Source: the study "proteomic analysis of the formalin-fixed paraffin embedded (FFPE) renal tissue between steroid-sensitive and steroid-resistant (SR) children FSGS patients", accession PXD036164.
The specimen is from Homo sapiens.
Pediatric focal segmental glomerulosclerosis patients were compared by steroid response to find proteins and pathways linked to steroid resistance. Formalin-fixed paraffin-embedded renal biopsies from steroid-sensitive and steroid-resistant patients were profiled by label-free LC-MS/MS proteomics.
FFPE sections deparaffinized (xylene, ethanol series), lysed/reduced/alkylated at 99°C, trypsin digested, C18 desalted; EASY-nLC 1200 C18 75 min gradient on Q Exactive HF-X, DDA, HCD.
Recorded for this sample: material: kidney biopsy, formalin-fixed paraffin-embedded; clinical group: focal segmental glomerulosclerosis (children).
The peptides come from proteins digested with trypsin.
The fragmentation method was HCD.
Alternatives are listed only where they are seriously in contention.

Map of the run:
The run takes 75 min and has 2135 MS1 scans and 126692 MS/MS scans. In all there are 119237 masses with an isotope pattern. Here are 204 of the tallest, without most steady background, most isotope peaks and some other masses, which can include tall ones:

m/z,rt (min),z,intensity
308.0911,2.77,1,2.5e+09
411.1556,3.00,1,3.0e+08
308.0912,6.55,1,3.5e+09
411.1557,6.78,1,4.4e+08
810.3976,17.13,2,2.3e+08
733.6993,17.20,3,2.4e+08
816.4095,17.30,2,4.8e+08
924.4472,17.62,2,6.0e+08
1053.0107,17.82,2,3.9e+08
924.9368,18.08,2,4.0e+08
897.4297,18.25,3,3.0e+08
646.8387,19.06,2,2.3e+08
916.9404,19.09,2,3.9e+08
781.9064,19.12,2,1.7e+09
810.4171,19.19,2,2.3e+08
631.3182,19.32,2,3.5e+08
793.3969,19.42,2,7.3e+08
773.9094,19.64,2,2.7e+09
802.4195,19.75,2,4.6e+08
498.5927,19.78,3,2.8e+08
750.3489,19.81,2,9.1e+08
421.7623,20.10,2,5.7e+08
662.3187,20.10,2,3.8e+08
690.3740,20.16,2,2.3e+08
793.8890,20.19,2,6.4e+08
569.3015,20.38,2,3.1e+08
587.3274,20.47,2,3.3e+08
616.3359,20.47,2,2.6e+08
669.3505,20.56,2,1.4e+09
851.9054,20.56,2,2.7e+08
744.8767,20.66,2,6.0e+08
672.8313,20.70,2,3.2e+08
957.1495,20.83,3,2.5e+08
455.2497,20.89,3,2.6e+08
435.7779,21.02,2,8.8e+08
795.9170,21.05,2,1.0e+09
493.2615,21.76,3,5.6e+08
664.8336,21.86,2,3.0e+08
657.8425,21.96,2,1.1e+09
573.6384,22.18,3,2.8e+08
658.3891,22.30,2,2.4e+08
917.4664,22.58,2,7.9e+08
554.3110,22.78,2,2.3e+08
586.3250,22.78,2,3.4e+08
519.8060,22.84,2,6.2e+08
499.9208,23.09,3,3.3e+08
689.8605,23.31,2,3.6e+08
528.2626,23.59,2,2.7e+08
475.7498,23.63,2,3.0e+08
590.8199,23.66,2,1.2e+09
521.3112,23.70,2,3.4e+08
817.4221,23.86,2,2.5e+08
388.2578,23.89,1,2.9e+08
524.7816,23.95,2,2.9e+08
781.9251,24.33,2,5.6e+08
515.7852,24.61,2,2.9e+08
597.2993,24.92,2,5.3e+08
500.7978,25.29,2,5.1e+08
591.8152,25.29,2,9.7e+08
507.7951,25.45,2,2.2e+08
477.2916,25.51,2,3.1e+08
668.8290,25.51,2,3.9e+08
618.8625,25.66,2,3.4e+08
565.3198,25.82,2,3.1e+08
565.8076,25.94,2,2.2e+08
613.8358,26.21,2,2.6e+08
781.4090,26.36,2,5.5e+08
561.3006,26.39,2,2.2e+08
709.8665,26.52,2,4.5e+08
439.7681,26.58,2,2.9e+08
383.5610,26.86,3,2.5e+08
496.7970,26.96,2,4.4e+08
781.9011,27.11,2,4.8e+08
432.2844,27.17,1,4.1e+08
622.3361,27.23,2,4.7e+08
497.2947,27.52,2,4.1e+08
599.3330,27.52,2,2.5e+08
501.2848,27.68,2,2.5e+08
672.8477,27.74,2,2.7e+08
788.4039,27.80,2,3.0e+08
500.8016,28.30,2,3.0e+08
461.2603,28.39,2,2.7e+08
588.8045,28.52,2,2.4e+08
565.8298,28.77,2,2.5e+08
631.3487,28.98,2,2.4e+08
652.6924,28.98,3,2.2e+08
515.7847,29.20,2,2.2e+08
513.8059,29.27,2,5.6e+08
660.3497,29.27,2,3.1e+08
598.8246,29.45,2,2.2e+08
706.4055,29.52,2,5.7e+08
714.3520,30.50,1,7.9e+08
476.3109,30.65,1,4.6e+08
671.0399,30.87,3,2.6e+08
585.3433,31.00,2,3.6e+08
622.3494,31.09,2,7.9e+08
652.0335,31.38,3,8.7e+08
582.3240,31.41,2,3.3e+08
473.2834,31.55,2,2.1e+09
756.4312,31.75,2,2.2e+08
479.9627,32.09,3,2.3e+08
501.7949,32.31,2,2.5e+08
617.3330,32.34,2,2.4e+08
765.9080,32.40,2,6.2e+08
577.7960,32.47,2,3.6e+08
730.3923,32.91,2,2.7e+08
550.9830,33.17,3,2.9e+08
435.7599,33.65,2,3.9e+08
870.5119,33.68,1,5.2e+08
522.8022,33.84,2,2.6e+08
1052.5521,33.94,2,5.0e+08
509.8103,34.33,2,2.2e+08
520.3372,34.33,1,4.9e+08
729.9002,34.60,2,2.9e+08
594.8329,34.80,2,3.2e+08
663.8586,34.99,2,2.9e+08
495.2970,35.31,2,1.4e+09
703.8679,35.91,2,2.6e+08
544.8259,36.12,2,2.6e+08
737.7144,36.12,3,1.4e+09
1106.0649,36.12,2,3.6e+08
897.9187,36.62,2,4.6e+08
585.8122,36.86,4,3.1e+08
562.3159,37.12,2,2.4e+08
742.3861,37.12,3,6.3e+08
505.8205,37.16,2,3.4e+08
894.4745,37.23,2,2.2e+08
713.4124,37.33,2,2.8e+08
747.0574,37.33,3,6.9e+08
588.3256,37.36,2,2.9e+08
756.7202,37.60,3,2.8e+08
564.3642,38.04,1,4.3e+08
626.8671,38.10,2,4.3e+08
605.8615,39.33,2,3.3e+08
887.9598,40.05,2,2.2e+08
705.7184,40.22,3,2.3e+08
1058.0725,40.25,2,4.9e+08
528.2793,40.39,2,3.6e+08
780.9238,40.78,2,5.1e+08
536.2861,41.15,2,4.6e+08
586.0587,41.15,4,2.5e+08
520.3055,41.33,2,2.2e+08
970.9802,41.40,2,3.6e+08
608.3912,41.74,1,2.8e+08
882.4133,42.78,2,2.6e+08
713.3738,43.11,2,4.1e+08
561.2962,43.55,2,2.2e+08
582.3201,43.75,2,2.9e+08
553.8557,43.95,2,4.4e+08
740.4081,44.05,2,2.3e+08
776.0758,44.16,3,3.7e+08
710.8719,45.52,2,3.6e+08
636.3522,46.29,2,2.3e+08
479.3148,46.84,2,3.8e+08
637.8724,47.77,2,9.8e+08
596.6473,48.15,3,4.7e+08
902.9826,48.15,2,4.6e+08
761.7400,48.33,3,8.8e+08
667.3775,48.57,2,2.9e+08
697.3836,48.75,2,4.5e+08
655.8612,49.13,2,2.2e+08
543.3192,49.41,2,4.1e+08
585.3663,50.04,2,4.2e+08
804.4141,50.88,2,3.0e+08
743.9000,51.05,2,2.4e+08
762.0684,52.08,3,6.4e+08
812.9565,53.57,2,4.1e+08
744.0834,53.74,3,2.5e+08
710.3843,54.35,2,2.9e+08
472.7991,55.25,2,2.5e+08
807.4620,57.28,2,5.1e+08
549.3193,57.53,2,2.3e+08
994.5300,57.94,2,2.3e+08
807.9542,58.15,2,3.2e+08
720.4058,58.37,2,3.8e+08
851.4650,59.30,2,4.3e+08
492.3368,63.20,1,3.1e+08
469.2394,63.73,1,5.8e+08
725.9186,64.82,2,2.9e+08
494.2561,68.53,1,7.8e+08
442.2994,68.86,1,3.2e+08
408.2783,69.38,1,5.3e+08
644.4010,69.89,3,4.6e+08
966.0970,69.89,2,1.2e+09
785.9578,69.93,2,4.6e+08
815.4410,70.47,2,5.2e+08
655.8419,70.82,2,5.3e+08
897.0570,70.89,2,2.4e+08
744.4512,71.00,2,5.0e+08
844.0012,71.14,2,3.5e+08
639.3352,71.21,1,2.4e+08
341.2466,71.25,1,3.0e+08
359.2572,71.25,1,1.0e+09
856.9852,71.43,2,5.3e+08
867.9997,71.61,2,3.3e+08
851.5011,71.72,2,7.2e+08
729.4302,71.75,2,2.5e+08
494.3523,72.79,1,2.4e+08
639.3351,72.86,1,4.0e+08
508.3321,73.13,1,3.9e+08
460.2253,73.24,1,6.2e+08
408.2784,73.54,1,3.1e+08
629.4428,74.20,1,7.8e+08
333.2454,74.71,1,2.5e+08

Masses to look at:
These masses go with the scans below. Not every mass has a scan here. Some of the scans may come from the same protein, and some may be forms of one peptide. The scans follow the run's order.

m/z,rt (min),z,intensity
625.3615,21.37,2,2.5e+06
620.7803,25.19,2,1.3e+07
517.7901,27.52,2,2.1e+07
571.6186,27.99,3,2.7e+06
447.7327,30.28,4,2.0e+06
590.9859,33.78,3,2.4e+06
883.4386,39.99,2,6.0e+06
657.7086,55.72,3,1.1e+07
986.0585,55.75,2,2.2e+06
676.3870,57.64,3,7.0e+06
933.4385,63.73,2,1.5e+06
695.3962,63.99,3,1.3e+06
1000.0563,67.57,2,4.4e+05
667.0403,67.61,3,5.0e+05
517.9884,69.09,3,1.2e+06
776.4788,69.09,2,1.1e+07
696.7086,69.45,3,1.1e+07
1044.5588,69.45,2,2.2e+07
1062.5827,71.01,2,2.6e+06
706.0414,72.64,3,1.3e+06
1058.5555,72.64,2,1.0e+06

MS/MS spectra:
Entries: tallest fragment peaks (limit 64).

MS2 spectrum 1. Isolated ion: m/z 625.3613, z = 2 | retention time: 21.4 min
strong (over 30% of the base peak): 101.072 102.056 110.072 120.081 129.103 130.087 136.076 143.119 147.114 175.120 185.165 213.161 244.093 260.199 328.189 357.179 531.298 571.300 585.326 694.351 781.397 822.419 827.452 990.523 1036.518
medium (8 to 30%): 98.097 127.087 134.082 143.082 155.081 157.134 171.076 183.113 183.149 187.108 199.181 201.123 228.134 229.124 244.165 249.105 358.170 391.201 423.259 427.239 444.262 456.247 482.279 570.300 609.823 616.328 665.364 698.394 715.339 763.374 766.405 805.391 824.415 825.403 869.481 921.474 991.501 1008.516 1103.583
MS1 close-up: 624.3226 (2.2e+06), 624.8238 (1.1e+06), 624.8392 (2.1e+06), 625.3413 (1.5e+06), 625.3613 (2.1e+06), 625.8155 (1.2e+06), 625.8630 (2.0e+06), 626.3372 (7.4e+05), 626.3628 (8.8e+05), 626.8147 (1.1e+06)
Candidate: K(+14.02)VVEDIEYLK [90%]
Matched peaks: 147.114 -> y1, 260.199 -> y2, 423.259 -> y3, 1008.516 -> y8, 585.326 -> b5, 827.452 -> b7, 990.523 -> b8, 1103.583 -> b9, 129.103 -> y1-H2O, 130.087 -> y1-NH3, 763.374 -> y6-NH3, 991.501 -> y8-NH3, 328.189 -> internal-VVE, 102.056 -> immonium E, 136.076 -> immonium Y

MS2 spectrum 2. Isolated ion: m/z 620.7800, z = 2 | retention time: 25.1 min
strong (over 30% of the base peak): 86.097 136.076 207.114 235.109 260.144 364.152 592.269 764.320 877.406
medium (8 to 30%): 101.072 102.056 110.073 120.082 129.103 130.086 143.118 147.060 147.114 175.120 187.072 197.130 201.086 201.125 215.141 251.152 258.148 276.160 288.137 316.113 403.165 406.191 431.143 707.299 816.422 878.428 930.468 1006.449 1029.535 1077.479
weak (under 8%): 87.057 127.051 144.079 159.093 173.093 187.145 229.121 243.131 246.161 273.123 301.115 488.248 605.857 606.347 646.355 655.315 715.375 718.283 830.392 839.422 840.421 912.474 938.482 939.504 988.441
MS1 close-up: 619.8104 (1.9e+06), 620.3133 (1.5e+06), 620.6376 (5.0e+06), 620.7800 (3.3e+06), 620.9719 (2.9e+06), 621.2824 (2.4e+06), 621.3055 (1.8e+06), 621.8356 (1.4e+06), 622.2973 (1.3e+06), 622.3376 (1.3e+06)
Candidate: YAELGDWC(+57.02)AR [99%]
Matched peaks: 175.120 -> y1, 246.161 -> y2, 406.191 -> y3, 592.269 -> y4, 707.299 -> y5, 764.320 -> y6, 877.406 -> y7, 1006.449 -> y8, 1077.479 -> y9, 235.109 -> b2, 364.152 -> b3, 988.441 -> y8-H2O, 207.114 -> a2, 86.097 -> immonium L/I, 102.056 -> immonium E, 136.076 -> immonium Y, 159.093 -> immonium W

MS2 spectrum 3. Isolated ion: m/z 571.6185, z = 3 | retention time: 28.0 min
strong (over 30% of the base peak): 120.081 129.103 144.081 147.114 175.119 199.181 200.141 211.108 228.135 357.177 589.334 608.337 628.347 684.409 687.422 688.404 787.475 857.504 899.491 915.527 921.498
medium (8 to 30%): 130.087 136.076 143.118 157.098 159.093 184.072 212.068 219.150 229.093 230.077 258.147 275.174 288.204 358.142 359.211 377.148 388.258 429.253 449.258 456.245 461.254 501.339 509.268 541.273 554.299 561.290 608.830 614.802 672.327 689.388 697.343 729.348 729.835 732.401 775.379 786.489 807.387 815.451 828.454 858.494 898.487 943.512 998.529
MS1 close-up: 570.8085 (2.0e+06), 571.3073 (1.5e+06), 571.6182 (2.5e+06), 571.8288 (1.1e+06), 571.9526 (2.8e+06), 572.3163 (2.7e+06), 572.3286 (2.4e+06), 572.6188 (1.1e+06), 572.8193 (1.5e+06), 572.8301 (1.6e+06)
Candidate: VGVNDFC(+57.02)PM(+15.99)GFGVK(+14.02)R [70%]; alternatively VGVNDFC(+57.02)P(+15.99)MGFGVK(+14.02)R [10%]
Matched peaks (top candidate): 175.119 -> y1, 921.498 -> y8, 461.254 -> y8++, 541.273 -> y9++, 614.802 -> y10++, 672.327 -> y11++, 729.348 -> y12++, 807.387 -> y14++, 157.098 -> b2, 200.141 -> y3-NH3++, 857.504 -> y8-CH4SO, 429.253 -> y8-CH4SO++, 509.268 -> y9-CH4SO++, 697.343 -> y12-CH4SO++, 129.103 -> a2, 377.148 -> internal-NDF, 120.081 -> immonium F

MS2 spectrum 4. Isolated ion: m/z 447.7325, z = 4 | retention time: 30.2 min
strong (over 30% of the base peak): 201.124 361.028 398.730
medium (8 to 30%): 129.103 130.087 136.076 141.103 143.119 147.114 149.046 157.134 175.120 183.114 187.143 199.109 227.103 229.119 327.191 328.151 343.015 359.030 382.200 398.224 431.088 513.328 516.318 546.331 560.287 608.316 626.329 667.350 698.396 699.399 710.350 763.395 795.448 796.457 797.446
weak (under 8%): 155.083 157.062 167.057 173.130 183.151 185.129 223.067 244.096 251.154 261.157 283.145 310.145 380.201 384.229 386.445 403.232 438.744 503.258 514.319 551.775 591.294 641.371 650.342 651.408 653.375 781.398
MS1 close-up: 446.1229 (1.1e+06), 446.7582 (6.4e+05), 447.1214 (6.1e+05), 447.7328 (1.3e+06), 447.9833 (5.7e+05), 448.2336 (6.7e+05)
Candidate: DLPETLNELHLDHNK [99%]
Matched peaks: 147.114 -> y1, 261.157 -> y2, 398.224 -> y3, 626.329 -> y5, 763.395 -> y6, 382.200 -> y6++, 438.744 -> y7++, 503.258 -> y8++, 560.287 -> y9++, 667.350 -> y11++, 229.119 -> b2, 129.103 -> y1-H2O, 130.087 -> y1-NH3, 608.316 -> y5-H2O, 551.775 -> y9-NH3++, 201.124 -> a2, 310.145 -> internal-PET-H2O, 328.151 -> internal-PET

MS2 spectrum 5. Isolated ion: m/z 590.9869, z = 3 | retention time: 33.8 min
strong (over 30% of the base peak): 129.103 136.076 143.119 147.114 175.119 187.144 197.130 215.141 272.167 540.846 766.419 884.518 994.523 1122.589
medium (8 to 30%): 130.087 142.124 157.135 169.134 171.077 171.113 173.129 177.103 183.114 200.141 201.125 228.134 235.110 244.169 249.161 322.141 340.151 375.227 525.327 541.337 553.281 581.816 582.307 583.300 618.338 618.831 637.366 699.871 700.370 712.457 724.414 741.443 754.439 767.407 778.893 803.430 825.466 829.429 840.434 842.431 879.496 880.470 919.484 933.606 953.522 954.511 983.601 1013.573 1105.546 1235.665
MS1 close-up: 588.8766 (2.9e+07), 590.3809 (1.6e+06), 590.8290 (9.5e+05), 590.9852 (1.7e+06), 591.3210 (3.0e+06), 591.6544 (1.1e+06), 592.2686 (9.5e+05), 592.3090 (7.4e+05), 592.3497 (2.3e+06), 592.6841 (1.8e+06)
Candidate: ITSAYLQDIENAYK(+14.02)K [85%]
Matched peaks: 147.114 -> y1, 637.366 -> y5, 766.419 -> y6, 879.496 -> y7, 994.523 -> y8, 1122.589 -> y9, 1235.665 -> y10, 618.338 -> y10++, 699.871 -> y11++, 778.893 -> y13++, 829.429 -> y14++, 215.141 -> b2, 129.103 -> y1-H2O, 130.087 -> y1-NH3, 1105.546 -> y9-NH3, 553.281 -> y9-NH3++, 197.130 -> b2-H2O, 187.144 -> a2, 322.141 -> internal-SAY, 136.076 -> immonium Y, 700.370 -> y11++ iso1

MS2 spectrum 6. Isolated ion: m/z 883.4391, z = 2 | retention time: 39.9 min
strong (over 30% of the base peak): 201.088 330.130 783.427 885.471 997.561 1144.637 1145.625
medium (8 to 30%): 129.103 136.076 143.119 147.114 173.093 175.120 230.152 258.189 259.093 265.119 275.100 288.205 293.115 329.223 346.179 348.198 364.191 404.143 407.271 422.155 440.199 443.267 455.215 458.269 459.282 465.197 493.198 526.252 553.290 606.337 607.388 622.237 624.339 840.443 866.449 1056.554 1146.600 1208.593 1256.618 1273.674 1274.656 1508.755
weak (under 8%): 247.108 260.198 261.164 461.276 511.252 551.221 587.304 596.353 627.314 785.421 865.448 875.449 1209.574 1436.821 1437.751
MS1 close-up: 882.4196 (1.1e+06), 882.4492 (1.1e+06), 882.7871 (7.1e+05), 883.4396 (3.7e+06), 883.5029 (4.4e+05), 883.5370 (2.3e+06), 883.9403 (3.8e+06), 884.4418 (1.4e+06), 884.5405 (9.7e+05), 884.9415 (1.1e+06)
Candidate: AEEYEFLTPVEEAPK(+14.02) [40%]
Matched peaks: 329.223 -> y3, 458.269 -> y4, 587.304 -> y5, 783.427 -> y7, 997.561 -> y9, 1144.637 -> y10, 1273.674 -> y11, 201.088 -> b2, 330.130 -> b3, 493.198 -> b4, 622.237 -> b5, 143.119 -> y1-H2O, 866.449 -> y8-H2O, 173.093 -> a2, 465.197 -> a4, 259.093 -> internal-EE, 265.119 -> internal-EY-CO, 293.115 -> internal-EY, 422.155 -> internal-EEY, 455.215 -> internal-PVEE, 526.252 -> internal-PVEEA, 136.076 -> immonium Y

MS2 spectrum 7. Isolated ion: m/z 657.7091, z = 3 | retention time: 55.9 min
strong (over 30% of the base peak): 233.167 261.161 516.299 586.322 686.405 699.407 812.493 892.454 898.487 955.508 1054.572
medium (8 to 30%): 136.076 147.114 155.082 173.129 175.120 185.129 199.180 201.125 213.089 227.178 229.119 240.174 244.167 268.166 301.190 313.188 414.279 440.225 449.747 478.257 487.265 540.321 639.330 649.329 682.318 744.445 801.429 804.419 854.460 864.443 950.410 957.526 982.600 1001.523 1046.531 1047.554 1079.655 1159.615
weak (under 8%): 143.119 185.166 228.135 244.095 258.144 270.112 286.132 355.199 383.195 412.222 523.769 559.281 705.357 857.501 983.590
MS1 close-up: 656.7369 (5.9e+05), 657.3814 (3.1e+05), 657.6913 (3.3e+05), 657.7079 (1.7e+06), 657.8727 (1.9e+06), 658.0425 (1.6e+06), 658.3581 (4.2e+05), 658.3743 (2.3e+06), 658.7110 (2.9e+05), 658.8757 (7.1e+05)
Candidate: SLQDHTPLPGIIIGDIGPK [99%]
Matched peaks: 147.114 -> y1, 244.167 -> y2, 301.190 -> y3, 414.279 -> y4, 586.322 -> y6, 699.407 -> y7, 812.493 -> y8, 982.600 -> y10, 1079.655 -> y11, 201.125 -> b2, 682.318 -> b6, 892.454 -> b8, 1046.531 -> b10, 523.769 -> b10++, 1159.615 -> b11, 173.129 -> a2, 268.166 -> internal-LPG, 383.195 -> internal-DIGP
Likely also present: FLVGPDGIPIMR, charge 2, m/z 657.87; its peaks: 175.120 -> y1, 261.161 -> b2, 516.299 -> y4, 686.405 -> y6, 801.429 -> y7, 898.487 -> y8, 955.508 -> y9, 1054.572 -> y10

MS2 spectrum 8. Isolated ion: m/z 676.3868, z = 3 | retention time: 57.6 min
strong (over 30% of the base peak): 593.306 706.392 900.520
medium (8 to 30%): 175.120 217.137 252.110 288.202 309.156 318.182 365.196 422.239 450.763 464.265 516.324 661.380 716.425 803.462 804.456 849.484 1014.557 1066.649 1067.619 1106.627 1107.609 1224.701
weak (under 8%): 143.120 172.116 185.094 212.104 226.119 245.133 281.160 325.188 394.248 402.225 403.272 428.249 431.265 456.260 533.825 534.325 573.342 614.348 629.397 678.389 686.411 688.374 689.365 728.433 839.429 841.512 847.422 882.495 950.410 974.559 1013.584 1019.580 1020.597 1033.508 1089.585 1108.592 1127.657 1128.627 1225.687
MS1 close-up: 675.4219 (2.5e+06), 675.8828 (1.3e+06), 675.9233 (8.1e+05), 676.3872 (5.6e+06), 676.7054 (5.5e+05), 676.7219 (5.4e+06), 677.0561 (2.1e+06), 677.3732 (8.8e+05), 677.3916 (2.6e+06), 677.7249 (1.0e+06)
Candidate: NHLVEIPPNLPSSLVELR [98%]
Matched peaks: 175.120 -> y1, 288.202 -> y2, 629.397 -> y5, 716.425 -> y6, 803.462 -> y7, 900.520 -> y8, 450.763 -> y8++, 1127.657 -> y10, 1224.701 -> y11, 661.380 -> y12++, 252.110 -> b2, 365.196 -> b3, 464.265 -> b4, 593.306 -> b5, 706.392 -> b6, 402.225 -> b7++, 688.374 -> b6-H2O, 689.365 -> b6-NH3, 882.495 -> b8-H2O, 185.094 -> internal-PS, 212.104 -> internal-PN, 309.156 -> internal-PPN, 325.188 -> internal-PNL, 422.239 -> internal-IPPN

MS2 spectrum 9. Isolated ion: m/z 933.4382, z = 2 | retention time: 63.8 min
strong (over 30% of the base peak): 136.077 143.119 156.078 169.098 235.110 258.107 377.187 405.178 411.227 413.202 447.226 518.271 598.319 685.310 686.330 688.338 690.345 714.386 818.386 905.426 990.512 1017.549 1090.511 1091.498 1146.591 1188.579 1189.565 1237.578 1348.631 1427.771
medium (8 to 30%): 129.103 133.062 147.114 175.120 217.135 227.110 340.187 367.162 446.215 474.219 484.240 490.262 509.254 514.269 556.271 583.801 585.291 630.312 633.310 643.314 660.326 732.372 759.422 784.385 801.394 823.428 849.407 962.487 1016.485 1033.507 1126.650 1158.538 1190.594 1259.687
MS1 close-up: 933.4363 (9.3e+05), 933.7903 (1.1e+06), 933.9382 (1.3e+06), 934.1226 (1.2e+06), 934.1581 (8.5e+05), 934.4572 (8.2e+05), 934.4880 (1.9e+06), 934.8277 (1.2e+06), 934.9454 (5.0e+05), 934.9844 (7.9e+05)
Candidate: AADFLC(+57.02)PELYTTAWAH [99%]
Matched peaks: 156.078 -> y1, 227.110 -> y2, 413.202 -> y3, 484.240 -> y4, 585.291 -> y5, 686.330 -> y6, 849.407 -> y7, 962.487 -> y8, 1091.498 -> y9, 1188.579 -> y10, 1348.631 -> y11, 258.107 -> b3, 405.178 -> b4, 518.271 -> b5, 377.187 -> a4, 340.187 -> internal-PEL, 447.226 -> internal-ADFL, 136.077 -> immonium Y

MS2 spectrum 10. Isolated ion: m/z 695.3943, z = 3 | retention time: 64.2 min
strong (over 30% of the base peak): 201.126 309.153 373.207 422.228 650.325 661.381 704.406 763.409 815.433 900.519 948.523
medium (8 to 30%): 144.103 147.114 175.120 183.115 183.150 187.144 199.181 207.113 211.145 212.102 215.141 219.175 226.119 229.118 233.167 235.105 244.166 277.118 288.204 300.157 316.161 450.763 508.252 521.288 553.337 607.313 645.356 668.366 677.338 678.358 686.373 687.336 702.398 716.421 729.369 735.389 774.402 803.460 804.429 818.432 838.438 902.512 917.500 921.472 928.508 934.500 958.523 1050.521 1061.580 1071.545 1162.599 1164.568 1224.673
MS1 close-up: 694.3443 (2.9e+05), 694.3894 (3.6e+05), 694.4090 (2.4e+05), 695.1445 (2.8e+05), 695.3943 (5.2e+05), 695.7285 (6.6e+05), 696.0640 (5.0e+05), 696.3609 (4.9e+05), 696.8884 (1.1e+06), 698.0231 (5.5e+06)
Candidate: NH(+57.02)LVEIPPNLPSSLVELR [50%]; alternatively (+57.02)-NHLVEIPPNLPSSLVELR [20%]
Matched peaks (top candidate): 175.120 -> y1, 288.204 -> y2, 716.421 -> y6, 803.460 -> y7, 900.519 -> y8, 450.763 -> y8++, 1224.673 -> y11, 661.381 -> y12++, 521.288 -> b4, 650.325 -> b5, 763.409 -> b6, 1071.545 -> b9, 373.207 -> b6-H2O++, 422.228 -> b7-NH3++

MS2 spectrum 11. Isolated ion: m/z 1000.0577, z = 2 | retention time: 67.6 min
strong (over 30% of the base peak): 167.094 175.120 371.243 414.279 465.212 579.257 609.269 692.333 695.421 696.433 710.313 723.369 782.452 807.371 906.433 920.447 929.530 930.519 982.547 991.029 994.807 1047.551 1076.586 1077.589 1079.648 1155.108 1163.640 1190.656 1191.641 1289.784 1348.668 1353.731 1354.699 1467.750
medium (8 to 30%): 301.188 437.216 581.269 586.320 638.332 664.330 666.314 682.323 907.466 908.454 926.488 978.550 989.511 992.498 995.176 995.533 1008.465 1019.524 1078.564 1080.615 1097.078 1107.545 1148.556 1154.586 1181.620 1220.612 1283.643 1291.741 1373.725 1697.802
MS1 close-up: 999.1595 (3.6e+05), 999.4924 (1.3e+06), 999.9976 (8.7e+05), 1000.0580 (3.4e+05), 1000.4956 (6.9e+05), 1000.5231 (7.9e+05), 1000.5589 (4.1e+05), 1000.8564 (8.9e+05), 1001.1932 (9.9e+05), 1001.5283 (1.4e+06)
Candidate: no confident match

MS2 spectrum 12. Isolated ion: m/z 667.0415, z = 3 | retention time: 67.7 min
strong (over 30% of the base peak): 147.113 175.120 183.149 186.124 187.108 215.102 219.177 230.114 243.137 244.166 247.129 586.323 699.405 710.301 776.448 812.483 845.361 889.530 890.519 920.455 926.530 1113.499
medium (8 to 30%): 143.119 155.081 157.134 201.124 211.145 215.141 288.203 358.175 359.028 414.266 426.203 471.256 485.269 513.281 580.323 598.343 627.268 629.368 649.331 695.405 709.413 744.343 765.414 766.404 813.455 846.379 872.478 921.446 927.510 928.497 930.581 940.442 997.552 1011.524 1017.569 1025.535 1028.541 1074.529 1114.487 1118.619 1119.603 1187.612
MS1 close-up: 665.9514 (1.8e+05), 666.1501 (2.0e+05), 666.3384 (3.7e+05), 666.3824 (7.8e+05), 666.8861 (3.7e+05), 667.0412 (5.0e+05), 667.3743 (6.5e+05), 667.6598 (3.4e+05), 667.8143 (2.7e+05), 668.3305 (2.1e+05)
Against scan 7, the neutral mass is about 28.00 Da heavier. The peaks in common include that scan's y1, y2, y6, y7 and y8. Shifted by that mass: scan 7's b6 to 710.301, b8 to 920.455, b10 to 1074.529, b11 to 1187.612.
Candidate: (+27.99)-SLQDHTPLPGIIIGDIGPK [50%]; alternatively SLQDHT(+27.99)PLPGIIIGDIGPK [35%]
Matched peaks (top candidate): 147.113 -> y1, 244.166 -> y2, 414.266 -> y4, 586.323 -> y6, 699.405 -> y7, 812.483 -> y8, 710.301 -> b6, 920.455 -> b8, 1074.529 -> b10, 1187.612 -> b11, 813.455 -> y16-NH3++, 201.124 -> a2

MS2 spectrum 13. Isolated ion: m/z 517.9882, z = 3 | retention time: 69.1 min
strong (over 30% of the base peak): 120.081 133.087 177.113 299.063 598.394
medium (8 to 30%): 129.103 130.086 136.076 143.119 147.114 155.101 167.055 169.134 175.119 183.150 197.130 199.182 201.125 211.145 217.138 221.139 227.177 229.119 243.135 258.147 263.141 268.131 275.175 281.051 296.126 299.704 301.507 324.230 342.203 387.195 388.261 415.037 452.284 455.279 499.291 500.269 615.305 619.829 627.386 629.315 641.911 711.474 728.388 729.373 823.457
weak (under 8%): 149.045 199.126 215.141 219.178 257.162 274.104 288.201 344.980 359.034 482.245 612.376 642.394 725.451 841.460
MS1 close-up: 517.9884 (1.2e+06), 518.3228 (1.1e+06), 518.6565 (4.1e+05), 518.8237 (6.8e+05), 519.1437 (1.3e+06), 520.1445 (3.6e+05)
Candidate: VELLSGEILPILQK [99%]
Matched peaks: 147.114 -> y1, 275.175 -> y2, 388.261 -> y3, 598.394 -> y5, 299.704 -> y5++, 711.474 -> y6, 229.119 -> b2, 342.203 -> b3, 455.279 -> b4, 728.388 -> b7, 841.460 -> b8, 129.103 -> y1-H2O, 130.086 -> y1-NH3, 257.162 -> y2-H2O, 258.147 -> y2-NH3, 823.457 -> b8-H2O, 201.125 -> a2, 274.104 -> internal-SGE, 324.230 -> internal-ILP

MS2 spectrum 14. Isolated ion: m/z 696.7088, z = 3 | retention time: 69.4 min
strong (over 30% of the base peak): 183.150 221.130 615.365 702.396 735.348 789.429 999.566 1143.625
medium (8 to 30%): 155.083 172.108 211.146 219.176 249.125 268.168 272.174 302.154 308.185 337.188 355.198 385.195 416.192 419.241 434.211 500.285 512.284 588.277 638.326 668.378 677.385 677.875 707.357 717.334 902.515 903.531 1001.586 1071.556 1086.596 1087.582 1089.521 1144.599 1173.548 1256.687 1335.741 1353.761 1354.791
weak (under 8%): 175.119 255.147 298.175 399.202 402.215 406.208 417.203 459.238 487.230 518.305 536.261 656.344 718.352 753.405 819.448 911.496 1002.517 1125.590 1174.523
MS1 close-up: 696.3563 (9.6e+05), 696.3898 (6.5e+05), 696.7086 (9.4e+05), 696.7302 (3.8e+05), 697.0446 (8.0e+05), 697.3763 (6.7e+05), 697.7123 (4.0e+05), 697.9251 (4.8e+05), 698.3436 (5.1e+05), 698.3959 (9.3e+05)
Candidate: TFGGAPGFPLGSPLSSPVFPR [99%]
Matched peaks: 175.119 -> y1, 272.174 -> y2, 419.241 -> y3, 518.305 -> y4, 615.365 -> y5, 308.185 -> y5++, 702.396 -> y6, 789.429 -> y7, 902.515 -> y8, 999.566 -> y9, 500.285 -> y9++, 1086.596 -> y10, 1143.625 -> y11, 1256.687 -> y12, 1353.761 -> y13, 677.385 -> y13++, 249.125 -> b2, 434.211 -> b5, 588.277 -> b7, 735.348 -> b8, 1002.517 -> b11, 255.147 -> y2-NH3, 402.215 -> y3-NH3, 1335.741 -> y13-H2O, 668.378 -> y13-H2O++, 819.448 -> y16-NH3++, 911.496 -> y19-H2O++, 416.192 -> b5-H2O, 717.334 -> b8-H2O, 221.130 -> a2, 406.208 -> a5, 707.357 -> a8, 155.083 -> internal-PG, 183.150 -> internal-PL-CO, 211.146 -> internal-PL, 268.168 -> internal-PLG, 298.175 -> internal-SPL, 302.154 -> internal-PGF, 355.198 -> internal-PLGS, 399.202 -> internal-PGFP

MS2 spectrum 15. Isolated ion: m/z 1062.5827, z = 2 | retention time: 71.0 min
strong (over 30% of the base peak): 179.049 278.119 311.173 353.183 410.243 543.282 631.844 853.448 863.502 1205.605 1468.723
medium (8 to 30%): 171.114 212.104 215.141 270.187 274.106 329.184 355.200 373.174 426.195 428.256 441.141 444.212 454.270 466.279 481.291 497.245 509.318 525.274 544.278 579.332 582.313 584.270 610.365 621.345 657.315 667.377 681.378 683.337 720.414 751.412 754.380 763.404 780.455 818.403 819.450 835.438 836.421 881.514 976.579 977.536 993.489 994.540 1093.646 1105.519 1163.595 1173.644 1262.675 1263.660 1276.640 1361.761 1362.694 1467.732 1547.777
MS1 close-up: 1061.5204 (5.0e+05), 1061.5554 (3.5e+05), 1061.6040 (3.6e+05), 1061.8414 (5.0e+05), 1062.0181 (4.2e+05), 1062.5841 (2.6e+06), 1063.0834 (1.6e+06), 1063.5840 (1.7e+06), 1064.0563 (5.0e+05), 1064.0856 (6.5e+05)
Candidate: VAVSADPNVPNVVVTGLTLVC(+57.02) [99%]
Matched peaks: 179.049 -> y1, 278.119 -> y2, 763.404 -> y7, 171.114 -> b2, 270.187 -> b3, 428.256 -> b5, 543.282 -> b6, 754.380 -> b8, 853.448 -> b9, 1163.595 -> b12, 1262.675 -> b13, 1361.761 -> b14, 410.243 -> b5-H2O, 525.274 -> b6-H2O, 835.438 -> b9-H2O, 836.421 -> b9-NH3, 274.106 -> internal-SAD, 311.173 -> internal-PNV, 329.184 -> internal-AVSA, 373.174 -> internal-VSAD, 621.345 -> internal-PNVPNV

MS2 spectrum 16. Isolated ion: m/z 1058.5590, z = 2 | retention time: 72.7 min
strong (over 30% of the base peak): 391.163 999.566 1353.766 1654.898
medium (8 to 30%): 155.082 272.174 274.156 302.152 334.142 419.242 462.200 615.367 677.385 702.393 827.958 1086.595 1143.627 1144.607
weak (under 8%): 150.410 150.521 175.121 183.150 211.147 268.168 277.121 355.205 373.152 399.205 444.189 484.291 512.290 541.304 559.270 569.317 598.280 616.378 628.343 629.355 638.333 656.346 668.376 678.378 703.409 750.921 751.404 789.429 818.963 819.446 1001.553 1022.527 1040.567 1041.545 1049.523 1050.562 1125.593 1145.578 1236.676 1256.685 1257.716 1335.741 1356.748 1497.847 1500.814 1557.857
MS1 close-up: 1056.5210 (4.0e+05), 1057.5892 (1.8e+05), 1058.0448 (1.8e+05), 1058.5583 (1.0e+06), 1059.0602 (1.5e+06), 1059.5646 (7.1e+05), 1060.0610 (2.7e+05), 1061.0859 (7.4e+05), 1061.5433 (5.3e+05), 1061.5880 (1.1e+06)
Relative to scan 14, the neutral mass is about 28.00 Da heavier. The peaks in common include that scan's y6, y7, y9, y10, y11, y12, y13 and y13++. Moved by the same mass: that scan's b2 to 277.121, b5 to 462.200.
Candidate: (+27.99)-TFGGAPGFPLGSPLSSPVFPR [85%]
Matched peaks: 175.121 -> y1, 272.174 -> y2, 419.242 -> y3, 615.367 -> y5, 702.393 -> y6, 789.429 -> y7, 999.566 -> y9, 1086.595 -> y10, 1143.627 -> y11, 1256.685 -> y12, 1353.766 -> y13, 677.385 -> y13++, 1500.814 -> y14, 750.921 -> y14++, 1557.857 -> y15, 1654.898 -> y16, 827.958 -> y16++, 277.121 -> b2, 334.142 -> b3, 391.163 -> b4, 462.200 -> b5, 1125.593 -> y11-H2O, 1335.741 -> y13-H2O, 668.376 -> y13-H2O++, 818.963 -> y16-H2O++, 819.446 -> y16-NH3++, 373.152 -> b4-H2O, 444.189 -> b5-H2O, 155.082 -> internal-PG, 183.150 -> internal-PL-CO, 211.147 -> internal-PL, 268.168 -> internal-PLG, 302.152 -> internal-PGF, 399.205 -> internal-PGFP, 512.290 -> internal-PGFPL

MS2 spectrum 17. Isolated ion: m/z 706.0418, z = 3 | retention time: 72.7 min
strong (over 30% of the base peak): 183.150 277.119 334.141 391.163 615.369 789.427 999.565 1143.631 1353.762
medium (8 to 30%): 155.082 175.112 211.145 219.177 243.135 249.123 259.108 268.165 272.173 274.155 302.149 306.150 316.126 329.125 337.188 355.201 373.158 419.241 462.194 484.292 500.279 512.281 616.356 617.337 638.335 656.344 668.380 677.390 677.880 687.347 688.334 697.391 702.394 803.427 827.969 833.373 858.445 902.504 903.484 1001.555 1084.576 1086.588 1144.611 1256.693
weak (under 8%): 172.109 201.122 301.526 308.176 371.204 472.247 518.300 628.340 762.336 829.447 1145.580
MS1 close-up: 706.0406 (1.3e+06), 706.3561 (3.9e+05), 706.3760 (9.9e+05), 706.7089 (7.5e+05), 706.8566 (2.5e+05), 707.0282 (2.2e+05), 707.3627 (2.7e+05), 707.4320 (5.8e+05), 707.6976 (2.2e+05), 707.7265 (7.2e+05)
The same neutral mass as scan 16, at another charge and at about the same time. The peaks in common include scan 16's y6, y7, y9, y10, y11, y12, y13 and y13++.
Candidate: (+27.99)-TFGGAPGFPLGSPLSSPVFPR [90%]
Matched peaks: 272.173 -> y2, 419.241 -> y3, 518.300 -> y4, 615.369 -> y5, 702.394 -> y6, 789.427 -> y7, 902.504 -> y8, 999.565 -> y9, 500.279 -> y9++, 1086.588 -> y10, 1143.631 -> y11, 1256.693 -> y12, 1353.762 -> y13, 677.390 -> y13++, 277.119 -> b2, 334.141 -> b3, 391.163 -> b4, 462.194 -> b5, 668.380 -> y13-H2O++, 259.108 -> b2-H2O, 316.126 -> b3-H2O, 373.158 -> b4-H2O, 249.123 -> a2, 306.150 -> a3, 155.082 -> internal-PG, 183.150 -> internal-PL-CO, 201.122 -> internal-LS, 211.145 -> internal-PL, 268.165 -> internal-PLG, 302.149 -> internal-PGF, 355.201 -> internal-PLGS

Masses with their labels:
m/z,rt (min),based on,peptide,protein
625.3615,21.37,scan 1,K(+14.02)VVEDIEYLK,NDUFA10
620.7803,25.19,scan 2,YAELGDWC(+57.02)AR,RENBP
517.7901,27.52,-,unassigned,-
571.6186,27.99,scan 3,VGVNDFC(+57.02)PM(+15.99)GFGVK(+14.02)R (uncertain),"BGN, if the peptide is right"
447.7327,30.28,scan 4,DLPETLNELHLDHNK,BGN
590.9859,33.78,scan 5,ITSAYLQDIENAYK(+14.02)K,NDUFA10
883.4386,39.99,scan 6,AEEYEFLTPVEEAPK(+14.02) (only a guess),"ARHGDIA, if the peptide is right"
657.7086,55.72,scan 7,SLQDHTPLPGIIIGDIGPK,ACOX2
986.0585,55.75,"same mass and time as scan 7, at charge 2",SLQDHTPLPGIIIGDIGPK,ACOX2
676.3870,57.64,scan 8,NHLVEIPPNLPSSLVELR,BGN
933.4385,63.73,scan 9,AADFLC(+57.02)PELYTTAWAH,ACOX2
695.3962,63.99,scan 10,NH(+57.02)LVEIPPNLPSSLVELR (only a guess),"BGN, if the peptide is right"
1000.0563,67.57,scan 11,unassigned,-
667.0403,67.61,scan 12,(+27.99)-SLQDHTPLPGIIIGDIGPK (site uncertain),ACOX2
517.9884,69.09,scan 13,VELLSGEILPILQK,ACOX2
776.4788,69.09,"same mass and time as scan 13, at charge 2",VELLSGEILPILQK,ACOX2
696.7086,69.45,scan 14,TFGGAPGFPLGSPLSSPVFPR,DES
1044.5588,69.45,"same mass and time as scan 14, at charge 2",TFGGAPGFPLGSPLSSPVFPR,DES
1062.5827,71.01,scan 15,VAVSADPNVPNVVVTGLTLVC(+57.02),ARHGDIA
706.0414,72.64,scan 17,(+27.99)-TFGGAPGFPLGSPLSSPVFPR,DES
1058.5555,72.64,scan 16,(+27.99)-TFGGAPGFPLGSPLSSPVFPR,DES

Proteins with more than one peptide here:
- Scans 1 and 5: 2 peptides of NADH dehydrogenase [ubiquinone] 1 alpha subcomplex subunit 10, mitochondrial (NDUFA10, O95299). These scans cover residues 229-243 and 268-277 of its 355 residues.
- Scans 4 and 8: 2 peptides of Biglycan (BGN, P21810). These scans cover residues 148-165 and 226-240 of its 368 residues. Scans 3 and 10 may belong here too.
- Scans 7, 9, 12 and 13: 3 peptides of Peroxisomal acyl-coenzyme A oxidase 2 (ACOX2, Q99424). These scans cover residues 226-244, 298-311 and 490-505 of its 681 residues.